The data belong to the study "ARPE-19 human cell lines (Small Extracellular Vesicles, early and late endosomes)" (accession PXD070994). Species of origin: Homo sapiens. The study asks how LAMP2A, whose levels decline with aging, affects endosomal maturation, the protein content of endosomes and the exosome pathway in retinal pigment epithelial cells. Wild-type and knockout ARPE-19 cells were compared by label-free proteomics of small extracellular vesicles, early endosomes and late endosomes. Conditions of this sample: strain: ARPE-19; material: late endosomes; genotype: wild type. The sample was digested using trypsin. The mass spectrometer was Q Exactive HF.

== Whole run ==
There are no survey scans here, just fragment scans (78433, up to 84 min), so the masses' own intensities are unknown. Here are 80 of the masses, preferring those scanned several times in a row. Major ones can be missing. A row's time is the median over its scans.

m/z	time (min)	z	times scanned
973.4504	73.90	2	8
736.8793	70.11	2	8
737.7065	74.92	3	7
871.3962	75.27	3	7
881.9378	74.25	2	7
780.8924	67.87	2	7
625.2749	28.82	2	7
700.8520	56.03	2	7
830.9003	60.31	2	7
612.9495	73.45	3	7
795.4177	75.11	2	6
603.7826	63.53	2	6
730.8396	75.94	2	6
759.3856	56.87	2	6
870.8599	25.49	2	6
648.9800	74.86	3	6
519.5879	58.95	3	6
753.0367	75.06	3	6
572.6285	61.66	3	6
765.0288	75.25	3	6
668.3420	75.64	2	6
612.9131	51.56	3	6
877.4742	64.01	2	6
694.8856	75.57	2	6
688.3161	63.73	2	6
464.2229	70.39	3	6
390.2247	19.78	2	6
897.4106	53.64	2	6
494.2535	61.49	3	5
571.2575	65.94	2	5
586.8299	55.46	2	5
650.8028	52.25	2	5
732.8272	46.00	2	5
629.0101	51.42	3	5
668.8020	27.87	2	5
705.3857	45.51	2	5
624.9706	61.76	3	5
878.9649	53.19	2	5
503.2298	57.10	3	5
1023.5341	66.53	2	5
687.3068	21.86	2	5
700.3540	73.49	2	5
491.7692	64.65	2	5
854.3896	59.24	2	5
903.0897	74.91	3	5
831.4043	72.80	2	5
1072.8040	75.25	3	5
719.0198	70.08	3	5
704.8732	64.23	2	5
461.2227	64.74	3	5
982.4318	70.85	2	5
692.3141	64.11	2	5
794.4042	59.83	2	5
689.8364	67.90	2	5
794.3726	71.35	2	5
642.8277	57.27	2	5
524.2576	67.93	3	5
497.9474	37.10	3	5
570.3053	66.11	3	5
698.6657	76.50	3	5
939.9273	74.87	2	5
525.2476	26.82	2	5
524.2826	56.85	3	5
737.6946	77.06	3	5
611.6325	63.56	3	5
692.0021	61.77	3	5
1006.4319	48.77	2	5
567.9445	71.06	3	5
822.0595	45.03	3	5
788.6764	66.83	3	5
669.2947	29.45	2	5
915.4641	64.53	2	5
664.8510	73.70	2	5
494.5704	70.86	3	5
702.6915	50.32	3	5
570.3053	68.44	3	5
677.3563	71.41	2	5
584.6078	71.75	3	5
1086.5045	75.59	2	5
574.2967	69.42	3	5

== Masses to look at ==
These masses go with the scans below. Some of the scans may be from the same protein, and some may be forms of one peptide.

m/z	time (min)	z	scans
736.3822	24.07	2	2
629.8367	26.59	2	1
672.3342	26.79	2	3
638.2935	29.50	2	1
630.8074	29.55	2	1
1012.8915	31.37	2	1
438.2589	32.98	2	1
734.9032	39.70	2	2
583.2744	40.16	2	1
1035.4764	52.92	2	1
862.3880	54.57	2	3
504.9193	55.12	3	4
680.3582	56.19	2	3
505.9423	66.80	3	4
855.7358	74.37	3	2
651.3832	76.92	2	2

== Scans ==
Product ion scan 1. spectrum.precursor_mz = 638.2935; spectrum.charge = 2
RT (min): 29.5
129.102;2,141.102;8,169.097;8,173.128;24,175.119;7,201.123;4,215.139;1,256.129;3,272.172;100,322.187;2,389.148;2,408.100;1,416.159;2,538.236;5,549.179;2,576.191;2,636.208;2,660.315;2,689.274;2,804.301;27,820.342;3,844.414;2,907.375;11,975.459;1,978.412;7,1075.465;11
Assignments: 175.119 [y1 +R] | 272.172 [y2 +P] | 660.315 [y5 +C(+57.02)ID] | 820.342 [y6 +C(+57.02)] | 907.375 [y7 +S] | 978.412 [y8 +A] | 1075.465 [y9 +P] | 538.236 [y9^2] | 201.123 [b2 +SL] | 173.128 [a2] | 141.102 [PA-CO internal] | 169.097 [PA internal] | 256.129 [PAS internal] | 389.148 [C(+57.02)ID internal] | 408.100 [SC(+57.02)C(+57.02) internal] | 416.159 [PASC(+57.02) internal] | 549.179 [C(+57.02)C(+57.02)ID internal] | 576.191 [PASC(+57.02)C(+57.02) internal] | 689.274 [PASC(+57.02)C(+57.02)I internal]
Proposed sequence: SLPASC(+57.02)C(+57.02)IDPR 0.99
Protein: Tetraspanin-10 (TSPAN10, Q9H1Z9)

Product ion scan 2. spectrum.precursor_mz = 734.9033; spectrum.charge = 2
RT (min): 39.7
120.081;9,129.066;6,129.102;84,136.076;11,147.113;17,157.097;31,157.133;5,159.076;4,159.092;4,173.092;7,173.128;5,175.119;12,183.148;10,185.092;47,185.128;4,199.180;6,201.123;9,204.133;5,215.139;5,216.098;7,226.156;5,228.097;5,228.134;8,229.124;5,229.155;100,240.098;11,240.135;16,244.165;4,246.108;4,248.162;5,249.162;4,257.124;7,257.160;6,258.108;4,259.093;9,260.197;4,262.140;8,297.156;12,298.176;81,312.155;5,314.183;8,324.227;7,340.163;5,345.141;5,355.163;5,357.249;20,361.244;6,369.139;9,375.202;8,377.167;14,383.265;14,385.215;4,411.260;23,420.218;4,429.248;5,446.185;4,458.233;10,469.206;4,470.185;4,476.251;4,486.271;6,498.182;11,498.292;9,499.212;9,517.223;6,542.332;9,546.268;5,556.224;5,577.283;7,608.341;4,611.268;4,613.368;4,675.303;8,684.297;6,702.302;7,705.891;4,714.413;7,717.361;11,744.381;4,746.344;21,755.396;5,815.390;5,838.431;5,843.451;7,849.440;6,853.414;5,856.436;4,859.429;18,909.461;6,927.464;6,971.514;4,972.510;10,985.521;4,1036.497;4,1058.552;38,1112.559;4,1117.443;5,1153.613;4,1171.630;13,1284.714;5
Assignments: 229.155 [y2 +PL] | 357.249 [y3 +K] | 542.332 [y5 +GQ] | 613.368 [y6 +A] | 714.413 [y7 +T] | 843.451 [y8 +E] | 971.514 [y9 +Q] | 1058.552 [y10 +S] | 1171.630 [y11 +L] | 1284.714 [y12 +L] | 185.092 [b2 +SP] | 298.176 [b3 +L] | 411.260 [b4 +L] | 498.292 [b5 +S] | 755.396 [b7 +QE] | 856.436 [b8 +T] | 1112.559 [b11 +AGQ] | 1153.613 [y11-H2O] | 608.341 [b6-H2O] | 838.431 [b8-H2O] | 909.461 [b9-H2O] | 157.097 [a2] | 383.265 [a4] | 129.066 [AG internal] | 173.092 [TA internal] | 173.128 [LS-CO internal] | 201.123 [LS internal] | 216.098 [SQ internal] | 226.156 [KP internal] | 240.098 [QE-H2O internal] | 257.124 [AGQ internal] | 257.160 [QK internal] | 258.108 [QE internal] | 314.183 [GQK internal] | 324.227 [PLL internal] | 345.141 [SQE internal] | 446.185 [SQET internal]
Proposed sequence: SPLLSQETAGQKPL 0.99
Protein: Tetraspanin-10 (TSPAN10, Q9H1Z9)

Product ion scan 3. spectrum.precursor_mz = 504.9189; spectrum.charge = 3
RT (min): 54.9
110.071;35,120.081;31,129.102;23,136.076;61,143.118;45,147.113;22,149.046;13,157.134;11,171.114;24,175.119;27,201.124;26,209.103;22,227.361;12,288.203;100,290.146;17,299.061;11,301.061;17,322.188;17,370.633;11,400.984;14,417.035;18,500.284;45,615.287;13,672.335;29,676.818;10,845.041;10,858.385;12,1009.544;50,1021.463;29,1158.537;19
Assignments: 175.119 [y1 +R] | 288.203 [y2 +L] | 500.284 [y4 +PD] | 858.385 [y7 +QDD] | 1021.463 [y8 +Y] | 1158.537 [y9 +H] | 615.287 [y10^2 +A] | 171.114 [b2 +VA] | 143.118 [a2] | 209.103 [AH internal] | 322.188 [IAH internal] | 110.071 [H immonium] | 136.076 [Y immonium]
Proposed sequence: VAIAHYQDDPDLR 0.99
Protein: Tetraspanin-10 (TSPAN10, Q9H1Z9)

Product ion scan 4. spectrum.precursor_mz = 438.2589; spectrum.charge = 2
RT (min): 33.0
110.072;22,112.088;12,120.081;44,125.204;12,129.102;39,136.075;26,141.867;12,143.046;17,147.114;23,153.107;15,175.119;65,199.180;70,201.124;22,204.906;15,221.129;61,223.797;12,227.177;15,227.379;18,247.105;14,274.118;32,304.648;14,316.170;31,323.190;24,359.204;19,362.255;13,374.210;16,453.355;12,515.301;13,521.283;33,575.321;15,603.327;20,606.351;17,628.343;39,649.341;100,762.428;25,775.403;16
Assignments: 175.119 [y1 +R] | 374.210 [y3 +QA] | 521.283 [y4 +F] | 649.341 [y5 +Q] | 762.428 [y6 +I] | 227.177 [b2 +II] | 199.180 [a2] | 112.088 [R-NH3 immonium] | 120.081 [F immonium]
Proposed sequence: IIQFQAR 0.98
Protein: Unconventional myosin-VIIa (MYO7A, Q13402)

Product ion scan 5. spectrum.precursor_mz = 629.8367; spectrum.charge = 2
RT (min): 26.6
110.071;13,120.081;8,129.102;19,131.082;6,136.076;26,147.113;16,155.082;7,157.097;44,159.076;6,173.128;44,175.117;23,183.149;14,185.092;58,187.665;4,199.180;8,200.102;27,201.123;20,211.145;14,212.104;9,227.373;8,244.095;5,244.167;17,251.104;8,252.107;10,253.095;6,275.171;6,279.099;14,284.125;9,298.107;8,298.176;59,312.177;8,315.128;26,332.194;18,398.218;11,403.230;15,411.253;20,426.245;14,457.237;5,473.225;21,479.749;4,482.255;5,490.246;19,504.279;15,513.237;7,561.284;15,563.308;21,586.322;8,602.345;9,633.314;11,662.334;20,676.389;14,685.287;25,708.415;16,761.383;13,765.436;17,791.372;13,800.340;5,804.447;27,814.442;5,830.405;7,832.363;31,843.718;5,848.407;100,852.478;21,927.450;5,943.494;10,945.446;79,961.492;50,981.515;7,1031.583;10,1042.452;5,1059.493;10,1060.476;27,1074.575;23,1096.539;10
Compared with scan 2, this peptide measures about 210.13 Da lighter. Recurring here: that scan's b2, b3 and b4. Shifted by that mass: that scan's y3 to 147.113 (y1 here), y5 to 332.194 (y3 here), y6 to 403.230 (y4 here), y7 to 504.279 (y5 here), y8 to 633.314 (y6 here).
Assignments: 147.113 [y1 +K] | 275.171 [y2 +Q] | 332.194 [y3 +G] | 403.230 [y4 +A] | 504.279 [y5 +T] | 633.314 [y6 +E] | 761.383 [y7 +Q] | 848.407 [y8 +S] | 961.492 [y9 +L] | 1074.575 [y10 +L] | 586.322 [y11^2 +P] | 185.092 [b2 +SP] | 298.176 [b3 +L] | 411.253 [b4 +L] | 129.102 [y1-H2O] | 830.405 [y8-H2O] | 943.494 [y9-H2O] | 157.097 [a2]
Proposed sequence: SPLLSQETAGQK 0.99
Protein: Tetraspanin-10 (TSPAN10, Q9H1Z9)

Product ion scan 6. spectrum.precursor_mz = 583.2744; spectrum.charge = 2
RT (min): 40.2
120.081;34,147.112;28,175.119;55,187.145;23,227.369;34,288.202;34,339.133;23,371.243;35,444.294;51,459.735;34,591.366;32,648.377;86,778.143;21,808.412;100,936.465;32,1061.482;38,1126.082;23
Assignments: 175.119 [y1 +R] | 288.202 [y2 +L] | 444.294 [y4 +GV] | 591.366 [y5 +F] | 648.377 [y6 +G] | 808.412 [y7 +C(+57.02)] | 936.465 [y8 +Q] | 120.081 [F immonium]
Proposed sequence: NDQC(+57.02)GFGVLR 0.99
Protein: Tetraspanin-10 (TSPAN10, Q9H1Z9)

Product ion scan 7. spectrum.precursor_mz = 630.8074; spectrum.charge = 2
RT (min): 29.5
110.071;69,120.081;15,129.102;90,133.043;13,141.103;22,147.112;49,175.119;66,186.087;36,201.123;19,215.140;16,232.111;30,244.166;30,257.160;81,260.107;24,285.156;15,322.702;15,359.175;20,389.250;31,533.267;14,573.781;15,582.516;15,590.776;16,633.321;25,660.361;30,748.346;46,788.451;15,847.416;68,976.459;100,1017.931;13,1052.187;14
Assignments: 175.119 [y1 +R] | 389.250 [y3 +TI] | 633.321 [y5 +ED] | 748.346 [y6 +D] | 847.416 [y7 +V] | 976.459 [y8 +E] | 186.087 [b3 +AGG] | 285.156 [b4 +V] | 257.160 [a4]
Proposed sequence: AGGVEVDEDTIR 0.99
Protein: Heparan-sulfate 6-O-sulfotransferase 1 (HS6ST1, O60243)

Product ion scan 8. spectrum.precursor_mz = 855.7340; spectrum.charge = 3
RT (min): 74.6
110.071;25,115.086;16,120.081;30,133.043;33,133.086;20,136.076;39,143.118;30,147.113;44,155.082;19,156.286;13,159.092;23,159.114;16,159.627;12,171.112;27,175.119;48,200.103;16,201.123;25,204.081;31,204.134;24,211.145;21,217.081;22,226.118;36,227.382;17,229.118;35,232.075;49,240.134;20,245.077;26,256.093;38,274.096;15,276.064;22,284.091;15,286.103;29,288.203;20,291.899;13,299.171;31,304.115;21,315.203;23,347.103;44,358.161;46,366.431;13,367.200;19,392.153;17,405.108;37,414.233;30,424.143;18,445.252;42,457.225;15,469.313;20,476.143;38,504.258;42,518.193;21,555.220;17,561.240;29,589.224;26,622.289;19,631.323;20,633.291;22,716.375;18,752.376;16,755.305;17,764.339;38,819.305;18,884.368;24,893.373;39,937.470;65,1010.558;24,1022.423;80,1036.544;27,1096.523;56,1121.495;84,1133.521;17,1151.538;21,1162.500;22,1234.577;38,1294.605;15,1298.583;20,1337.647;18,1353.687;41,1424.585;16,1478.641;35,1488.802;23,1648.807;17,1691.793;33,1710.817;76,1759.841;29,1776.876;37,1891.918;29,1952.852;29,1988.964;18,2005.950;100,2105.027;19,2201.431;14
Assignments: 175.119 [y1 +R] | 445.252 [y4 +AAQ] | 631.323 [y6 +AD] | 716.375 [y13^2] | 1488.802 [y14 +G] | 1648.807 [y15 +C(+57.02)] | 1776.876 [y16 +Q] | 1891.918 [y17 +D] | 2005.950 [y18 +N] | 2105.027 [y19 +V] | 1096.523 [y20^2 +S] | 245.077 [b2 +ED] | 1759.841 [y16-NH3] | 937.470 [y17-H2O^2] | 1988.964 [y18-NH3] | 1151.538 [y22-H2O^2] | 284.091 [b3-H2O] | 217.081 [a2] | 120.081 [F immonium] | 133.043 [C(cam) immonium]
Proposed sequence: EDGASVNDQC(+57.02)GFGVLRLDADAAQR at M+1 0.99
Protein: Tetraspanin-10 (TSPAN10, Q9H1Z9)

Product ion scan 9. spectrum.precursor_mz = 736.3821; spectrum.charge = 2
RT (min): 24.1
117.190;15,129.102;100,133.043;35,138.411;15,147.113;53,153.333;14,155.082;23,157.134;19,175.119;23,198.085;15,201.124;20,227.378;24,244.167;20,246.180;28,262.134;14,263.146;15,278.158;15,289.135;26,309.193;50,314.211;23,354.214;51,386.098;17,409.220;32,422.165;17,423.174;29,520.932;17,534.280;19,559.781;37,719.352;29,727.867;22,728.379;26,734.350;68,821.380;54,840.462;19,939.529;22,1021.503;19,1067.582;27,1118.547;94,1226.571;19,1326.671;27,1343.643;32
Assignments: 147.113 [y1 +K] | 246.180 [y2 +V] | 734.350 [y7] | 821.380 [y8 +S] | 1021.503 [y10 +SL] | 1118.547 [y11 +P] | 559.781 [y11^2] | 1343.643 [y14 +GPA] | 354.214 [b4] | 1226.571 [b13] | 129.102 [y1-H2O] | 727.867 [prec-NH3^2] | 133.043 [C(cam) immonium]
Proposed sequence: KGPAPSLSPGSSC(+57.02)VK 0.99
Protein: Tetraspanin-10 (TSPAN10, Q9H1Z9)

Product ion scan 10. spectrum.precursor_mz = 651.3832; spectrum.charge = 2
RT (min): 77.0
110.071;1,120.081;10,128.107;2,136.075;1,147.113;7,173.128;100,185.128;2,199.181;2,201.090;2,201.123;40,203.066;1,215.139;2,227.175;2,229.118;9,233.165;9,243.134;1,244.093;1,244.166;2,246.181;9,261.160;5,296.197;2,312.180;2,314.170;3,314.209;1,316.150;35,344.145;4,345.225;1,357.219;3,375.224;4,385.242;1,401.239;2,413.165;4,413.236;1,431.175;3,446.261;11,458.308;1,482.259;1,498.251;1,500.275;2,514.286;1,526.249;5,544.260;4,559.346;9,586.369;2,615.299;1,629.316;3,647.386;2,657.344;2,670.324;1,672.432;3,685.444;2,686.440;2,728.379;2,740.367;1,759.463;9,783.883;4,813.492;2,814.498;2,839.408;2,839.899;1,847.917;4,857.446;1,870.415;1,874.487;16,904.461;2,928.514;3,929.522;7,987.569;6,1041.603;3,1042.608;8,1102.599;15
Assignments: 345.225 [y3 +GLR] | 458.308 [y4 +L] | 586.369 [y5 +Q] | 685.444 [y6 +V] | 813.492 [y7 +Q] | 928.514 [y8 +D] | 1041.603 [y9 +L] | 261.160 [b2 +FL] | 233.165 [a2] | 120.081 [F immonium]
Proposed sequence: FLLDQVQLGLR 0.90
Protein: Tetraspanin-10 (TSPAN10, Q9H1Z9)
Probable co-eluting peptide: SLDLDSIIAEVK (2+), giving 147.113 [y1] | 201.123 [b2] | 246.181 [y2] | 316.150 [b3] | 375.224 [y3] | 446.261 [y4] | 544.260 [b5] | 559.346 [y5] | 672.432 [y6] | 759.463 [y7] | 874.487 [y8] | 987.569 [y9] | 1102.599 [y10]

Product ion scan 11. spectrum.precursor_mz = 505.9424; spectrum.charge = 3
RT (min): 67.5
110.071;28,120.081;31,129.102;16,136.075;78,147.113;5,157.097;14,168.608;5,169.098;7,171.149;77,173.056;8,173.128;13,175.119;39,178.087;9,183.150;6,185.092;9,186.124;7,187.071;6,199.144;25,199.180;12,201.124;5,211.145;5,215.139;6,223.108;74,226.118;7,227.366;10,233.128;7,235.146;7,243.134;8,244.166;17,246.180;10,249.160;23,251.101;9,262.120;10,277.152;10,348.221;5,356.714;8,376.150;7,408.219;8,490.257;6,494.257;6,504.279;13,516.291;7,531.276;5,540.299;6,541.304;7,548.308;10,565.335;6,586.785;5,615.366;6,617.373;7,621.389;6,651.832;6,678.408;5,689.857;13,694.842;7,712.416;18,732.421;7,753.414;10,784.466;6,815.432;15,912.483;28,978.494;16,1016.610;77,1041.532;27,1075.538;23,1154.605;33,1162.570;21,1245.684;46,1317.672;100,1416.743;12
Assignments: 175.119 [y1 +R] | 348.221 [y6^2] | 912.483 [y8 +GC(+57.02)] | 1041.532 [y9 +E] | 1154.605 [y10 +L] | 1317.672 [y11 +Y] | 1416.743 [y12 +V] | 199.144 [b2 +VV] | 621.389 [y5-NH3] | 678.408 [y6-NH3] | 171.149 [a2] | 136.075 [Y immonium]
Proposed sequence: VVYLEGC(+57.02)GPPLRR 0.99
Protein: Tetraspanin-10 (TSPAN10, Q9H1Z9)

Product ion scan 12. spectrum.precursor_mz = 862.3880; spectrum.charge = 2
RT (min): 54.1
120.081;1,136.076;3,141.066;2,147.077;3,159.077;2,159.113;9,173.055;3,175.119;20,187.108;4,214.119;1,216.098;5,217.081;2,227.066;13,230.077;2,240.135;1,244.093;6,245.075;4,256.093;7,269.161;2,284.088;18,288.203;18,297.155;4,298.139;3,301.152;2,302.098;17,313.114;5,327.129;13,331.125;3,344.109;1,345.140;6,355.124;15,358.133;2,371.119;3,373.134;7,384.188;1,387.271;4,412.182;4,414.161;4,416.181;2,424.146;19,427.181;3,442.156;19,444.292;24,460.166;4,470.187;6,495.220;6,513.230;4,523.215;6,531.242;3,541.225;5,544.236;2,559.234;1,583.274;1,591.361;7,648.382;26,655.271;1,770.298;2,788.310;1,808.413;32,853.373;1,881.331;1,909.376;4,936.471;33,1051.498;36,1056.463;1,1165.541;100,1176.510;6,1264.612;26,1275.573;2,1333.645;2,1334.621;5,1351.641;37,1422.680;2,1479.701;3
Compared with scan 6, this peptide measures about 558.23 Da heavier. The peaks in common include scan 6's y1, y2, y4, y5, y6, y7 and y8.
Assignments: 175.119 [y1 +R] | 288.203 [y2 +L] | 387.271 [y3 +V] | 444.292 [y4 +G] | 591.361 [y5 +F] | 648.382 [y6 +G] | 808.413 [y7 +C(+57.02)] | 936.471 [y8 +Q] | 1051.498 [y9 +D] | 1165.541 [y10 +N] | 583.274 [y10^2] | 1264.612 [y11 +V] | 1351.641 [y12 +S] | 1422.680 [y13 +A] | 1479.701 [y14 +G] | 245.075 [b2 +ED] | 302.098 [b3 +G] | 373.134 [b4 +A] | 460.166 [b5 +S] | 559.234 [b6 +V] | 788.310 [b8 +ND] | 1334.621 [y12-NH3] | 227.066 [b2-H2O] | 284.088 [b3-H2O] | 355.124 [b4-H2O] | 442.156 [b5-H2O] | 541.225 [b6-H2O] | 655.271 [b7-H2O] | 770.298 [b8-H2O] | 217.081 [a2] | 345.140 [a4] | 531.242 [a6] | 141.066 [AS-H2O internal] | 159.077 [AS internal] | 159.113 [SV-CO internal] | 173.055 [DG internal] | 187.108 [SV internal] | 214.119 [VN internal] | 216.098 [GAS internal] | 230.077 [ND internal] | 244.093 [DQ internal] | 301.152 [SVN internal] | 331.125 [DGAS internal] | 358.133 [NDQ internal] | 120.081 [F immonium]
Proposed sequence: EDGASVNDQC(+57.02)GFGVLR 0.99
Protein: Tetraspanin-10 (TSPAN10, Q9H1Z9)

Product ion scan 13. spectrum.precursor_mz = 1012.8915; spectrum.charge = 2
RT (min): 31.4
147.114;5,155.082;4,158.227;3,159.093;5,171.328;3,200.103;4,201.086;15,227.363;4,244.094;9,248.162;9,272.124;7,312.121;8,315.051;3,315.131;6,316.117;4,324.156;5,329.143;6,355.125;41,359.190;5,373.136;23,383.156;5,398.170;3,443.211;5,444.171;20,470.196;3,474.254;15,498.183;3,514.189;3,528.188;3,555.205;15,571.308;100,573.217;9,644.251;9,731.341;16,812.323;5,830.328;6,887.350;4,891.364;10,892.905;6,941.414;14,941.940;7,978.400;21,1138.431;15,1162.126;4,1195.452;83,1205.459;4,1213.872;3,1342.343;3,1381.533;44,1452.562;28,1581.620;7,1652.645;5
Assignments: 147.114 [y1 +K] | 248.162 [y2 +T] | 474.254 [y4 +PE] | 571.308 [y5 +P] | 731.341 [y6 +C(+57.02)] | 891.364 [y7 +C(+57.02)] | 978.400 [y8 +S] | 1138.431 [y9 +C(+57.02)] | 1195.452 [y10 +G] | 1381.533 [y11 +W] | 1452.562 [y12 +A] | 1581.620 [y13 +E] | 1652.645 [y14 +A] | 373.136 [b3 +EDQ] | 444.171 [b4 +A] | 573.217 [b5 +E] | 644.251 [b6 +A] | 830.328 [b7 +W] | 887.350 [b8 +G] | 359.190 [y3-H2O] | 355.125 [b3-H2O] | 555.205 [b5-H2O] | 812.323 [b7-H2O] | 200.103 [QA internal] | 201.086 [AE internal] | 244.094 [DQ internal] | 272.124 [AEA internal] | 315.131 [DQA internal] | 324.156 [PPE internal] | 329.143 [QAE internal] | 159.093 [W immonium]
Proposed sequence: EDQAEAWGC(+57.02)SC(+57.02)C(+57.02)PPETK 0.99
Protein: Tetraspanin-10 (TSPAN10, Q9H1Z9)

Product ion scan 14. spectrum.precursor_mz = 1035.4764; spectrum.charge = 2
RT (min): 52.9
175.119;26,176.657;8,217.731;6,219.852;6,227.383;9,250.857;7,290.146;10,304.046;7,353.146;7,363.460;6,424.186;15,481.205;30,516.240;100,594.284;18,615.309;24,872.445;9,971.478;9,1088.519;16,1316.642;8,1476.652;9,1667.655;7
Assignments: 175.119 [y1 +R] | 290.146 [y2 +D] | 516.240 [y4 +PE] | 615.309 [y5 +V] | 872.445 [y8 +GTV] | 1088.519 [y10 +SE] | 1316.642 [y12 +DI] | 1476.652 [y13 +C(+57.02)] | 353.146 [b4] | 424.186 [b5 +A] | 481.205 [b6 +G] | 594.284 [b7 +L]
Proposed sequence: (-17.03)-QPSGAGLC(+57.02)DISEGTVVPEDR 0.99
Protein: Syntaxin-binding protein 5 (STXBP5, Q5T5C0)

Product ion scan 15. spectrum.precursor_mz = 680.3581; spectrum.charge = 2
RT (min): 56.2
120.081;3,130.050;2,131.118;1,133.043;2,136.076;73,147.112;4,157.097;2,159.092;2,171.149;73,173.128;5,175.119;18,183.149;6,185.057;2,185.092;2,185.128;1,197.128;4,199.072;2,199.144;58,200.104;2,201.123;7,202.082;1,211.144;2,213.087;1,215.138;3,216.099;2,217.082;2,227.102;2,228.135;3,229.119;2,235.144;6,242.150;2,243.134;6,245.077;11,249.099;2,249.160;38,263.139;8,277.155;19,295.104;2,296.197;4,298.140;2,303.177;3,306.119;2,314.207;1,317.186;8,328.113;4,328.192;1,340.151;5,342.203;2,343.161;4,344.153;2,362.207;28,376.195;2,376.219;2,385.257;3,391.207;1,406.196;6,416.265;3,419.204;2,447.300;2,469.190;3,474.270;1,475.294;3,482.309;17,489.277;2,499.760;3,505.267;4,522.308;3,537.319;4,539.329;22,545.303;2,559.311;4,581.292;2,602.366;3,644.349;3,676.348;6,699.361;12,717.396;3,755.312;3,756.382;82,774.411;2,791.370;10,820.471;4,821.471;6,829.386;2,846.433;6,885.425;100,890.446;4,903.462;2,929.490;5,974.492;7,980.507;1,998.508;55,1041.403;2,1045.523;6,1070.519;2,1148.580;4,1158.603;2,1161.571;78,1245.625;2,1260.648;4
Against scan 11, the neutral mass is about 156.10 Da lighter. Shared peaks include that scan's b2 and y1. Shifted by that mass: scan 11's y8 to 756.382 (y7 here), y9 to 885.425 (y8 here), y10 to 998.508 (y9 here), y11 to 1161.571 (y10 here), y12 to 1260.648 (y11 here).
Assignments: 175.119 [y1 +R] | 385.257 [y3 +PL] | 482.309 [y4 +P] | 539.329 [y5 +G] | 699.361 [y6 +C(+57.02)] | 756.382 [y7 +G] | 885.425 [y8 +E] | 998.508 [y9 +L] | 499.760 [y9^2] | 1161.571 [y10 +Y] | 581.292 [y10^2] | 1260.648 [y11 +V] | 199.144 [b2 +VV] | 362.207 [b3 +Y] | 475.294 [b4 +L] | 522.308 [y5-NH3] | 980.507 [y9-H2O] | 171.149 [a2] | 447.300 [a4] | 183.149 [PL-CO internal] | 211.144 [PL internal] | 215.138 [LE-CO internal] | 235.144 [VY-CO internal] | 243.134 [LE internal] | 249.160 [YL-CO internal] | 263.139 [VY internal] | 277.155 [YL internal] | 406.196 [YLE internal] | 505.267 [VYLE internal] | 133.043 [C(cam) immonium] | 136.076 [Y immonium]
Proposed sequence: VVYLEGC(+57.02)GPPLR 0.99
Protein: Tetraspanin-10 (TSPAN10, Q9H1Z9)
Probable co-eluting peptide: LSLAQEDLISNR (2+), giving 201.123 [b2] | 314.207 [b3] | 376.195 [y3] | 489.277 [y4] | 602.366 [y5] | 846.433 [y7] | 974.492 [y8] | 1045.523 [y9]

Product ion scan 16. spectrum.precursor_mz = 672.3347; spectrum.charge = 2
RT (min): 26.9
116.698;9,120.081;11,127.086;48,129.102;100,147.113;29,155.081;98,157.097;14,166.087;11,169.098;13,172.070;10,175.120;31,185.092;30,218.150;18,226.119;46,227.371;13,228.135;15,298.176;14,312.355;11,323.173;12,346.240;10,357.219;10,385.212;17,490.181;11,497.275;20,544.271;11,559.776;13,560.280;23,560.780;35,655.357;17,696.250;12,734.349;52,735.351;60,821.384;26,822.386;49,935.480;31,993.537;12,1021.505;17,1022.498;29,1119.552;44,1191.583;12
Compared with scan 9, this peptide measures about 128.09 Da lighter. Recurring here: that scan's y1, y7, y8, y10 and y11^2. Moved by the same mass: scan 9's b4 to 226.119 (b3 here).
Assignments: 147.113 [y1 +K] | 734.349 [y7] | 821.384 [y8 +S] | 1021.505 [y10 +SL] | 559.776 [y11^2 +P] | 155.081 [b2 +GP] | 226.119 [b3 +A] | 323.173 [b4 +P] | 129.102 [y1-H2O] | 127.086 [a2] | 298.176 [PSL internal]
Proposed sequence: GPAPSLSPGSSC(+57.02)VK 0.90
Protein: Tetraspanin-10 (TSPAN10, Q9H1Z9)

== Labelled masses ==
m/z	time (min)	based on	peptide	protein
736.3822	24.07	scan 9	KGPAPSLSPGSSC(+57.02)VK	TSPAN10
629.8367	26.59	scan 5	SPLLSQETAGQK	TSPAN10
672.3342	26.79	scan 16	GPAPSLSPGSSC(+57.02)VK	TSPAN10
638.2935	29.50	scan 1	SLPASC(+57.02)C(+57.02)IDPR	TSPAN10
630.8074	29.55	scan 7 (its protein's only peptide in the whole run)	AGGVEVDEDTIR	HS6ST1 (rests on one peptide)
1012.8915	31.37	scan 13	EDQAEAWGC(+57.02)SC(+57.02)C(+57.02)PPETK	TSPAN10
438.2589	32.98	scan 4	IIQFQAR	MYO7A
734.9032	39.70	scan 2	SPLLSQETAGQKPL	TSPAN10
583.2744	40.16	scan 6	NDQC(+57.02)GFGVLR	TSPAN10
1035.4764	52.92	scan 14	(-17.03)-QPSGAGLC(+57.02)DISEGTVVPEDR	STXBP5
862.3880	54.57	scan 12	EDGASVNDQC(+57.02)GFGVLR	TSPAN10
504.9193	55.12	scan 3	VAIAHYQDDPDLR	TSPAN10
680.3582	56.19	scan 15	VVYLEGC(+57.02)GPPLR	TSPAN10
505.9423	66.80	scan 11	VVYLEGC(+57.02)GPPLRR	TSPAN10
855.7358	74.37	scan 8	EDGASVNDQC(+57.02)GFGVLRLDADAAQR at M+1	TSPAN10
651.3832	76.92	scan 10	FLLDQVQLGLR	TSPAN10

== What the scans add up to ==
- Scans 1, 2, 3, 5, 6, 8, 9, 10, 11, 12, 13, 15 and 16: 13 peptides of Tetraspanin-10 (TSPAN10, Q9H1Z9). These scans cover residues 7-20, 37-53, 63-77, 188-211 and 238-285 of its 355 residues.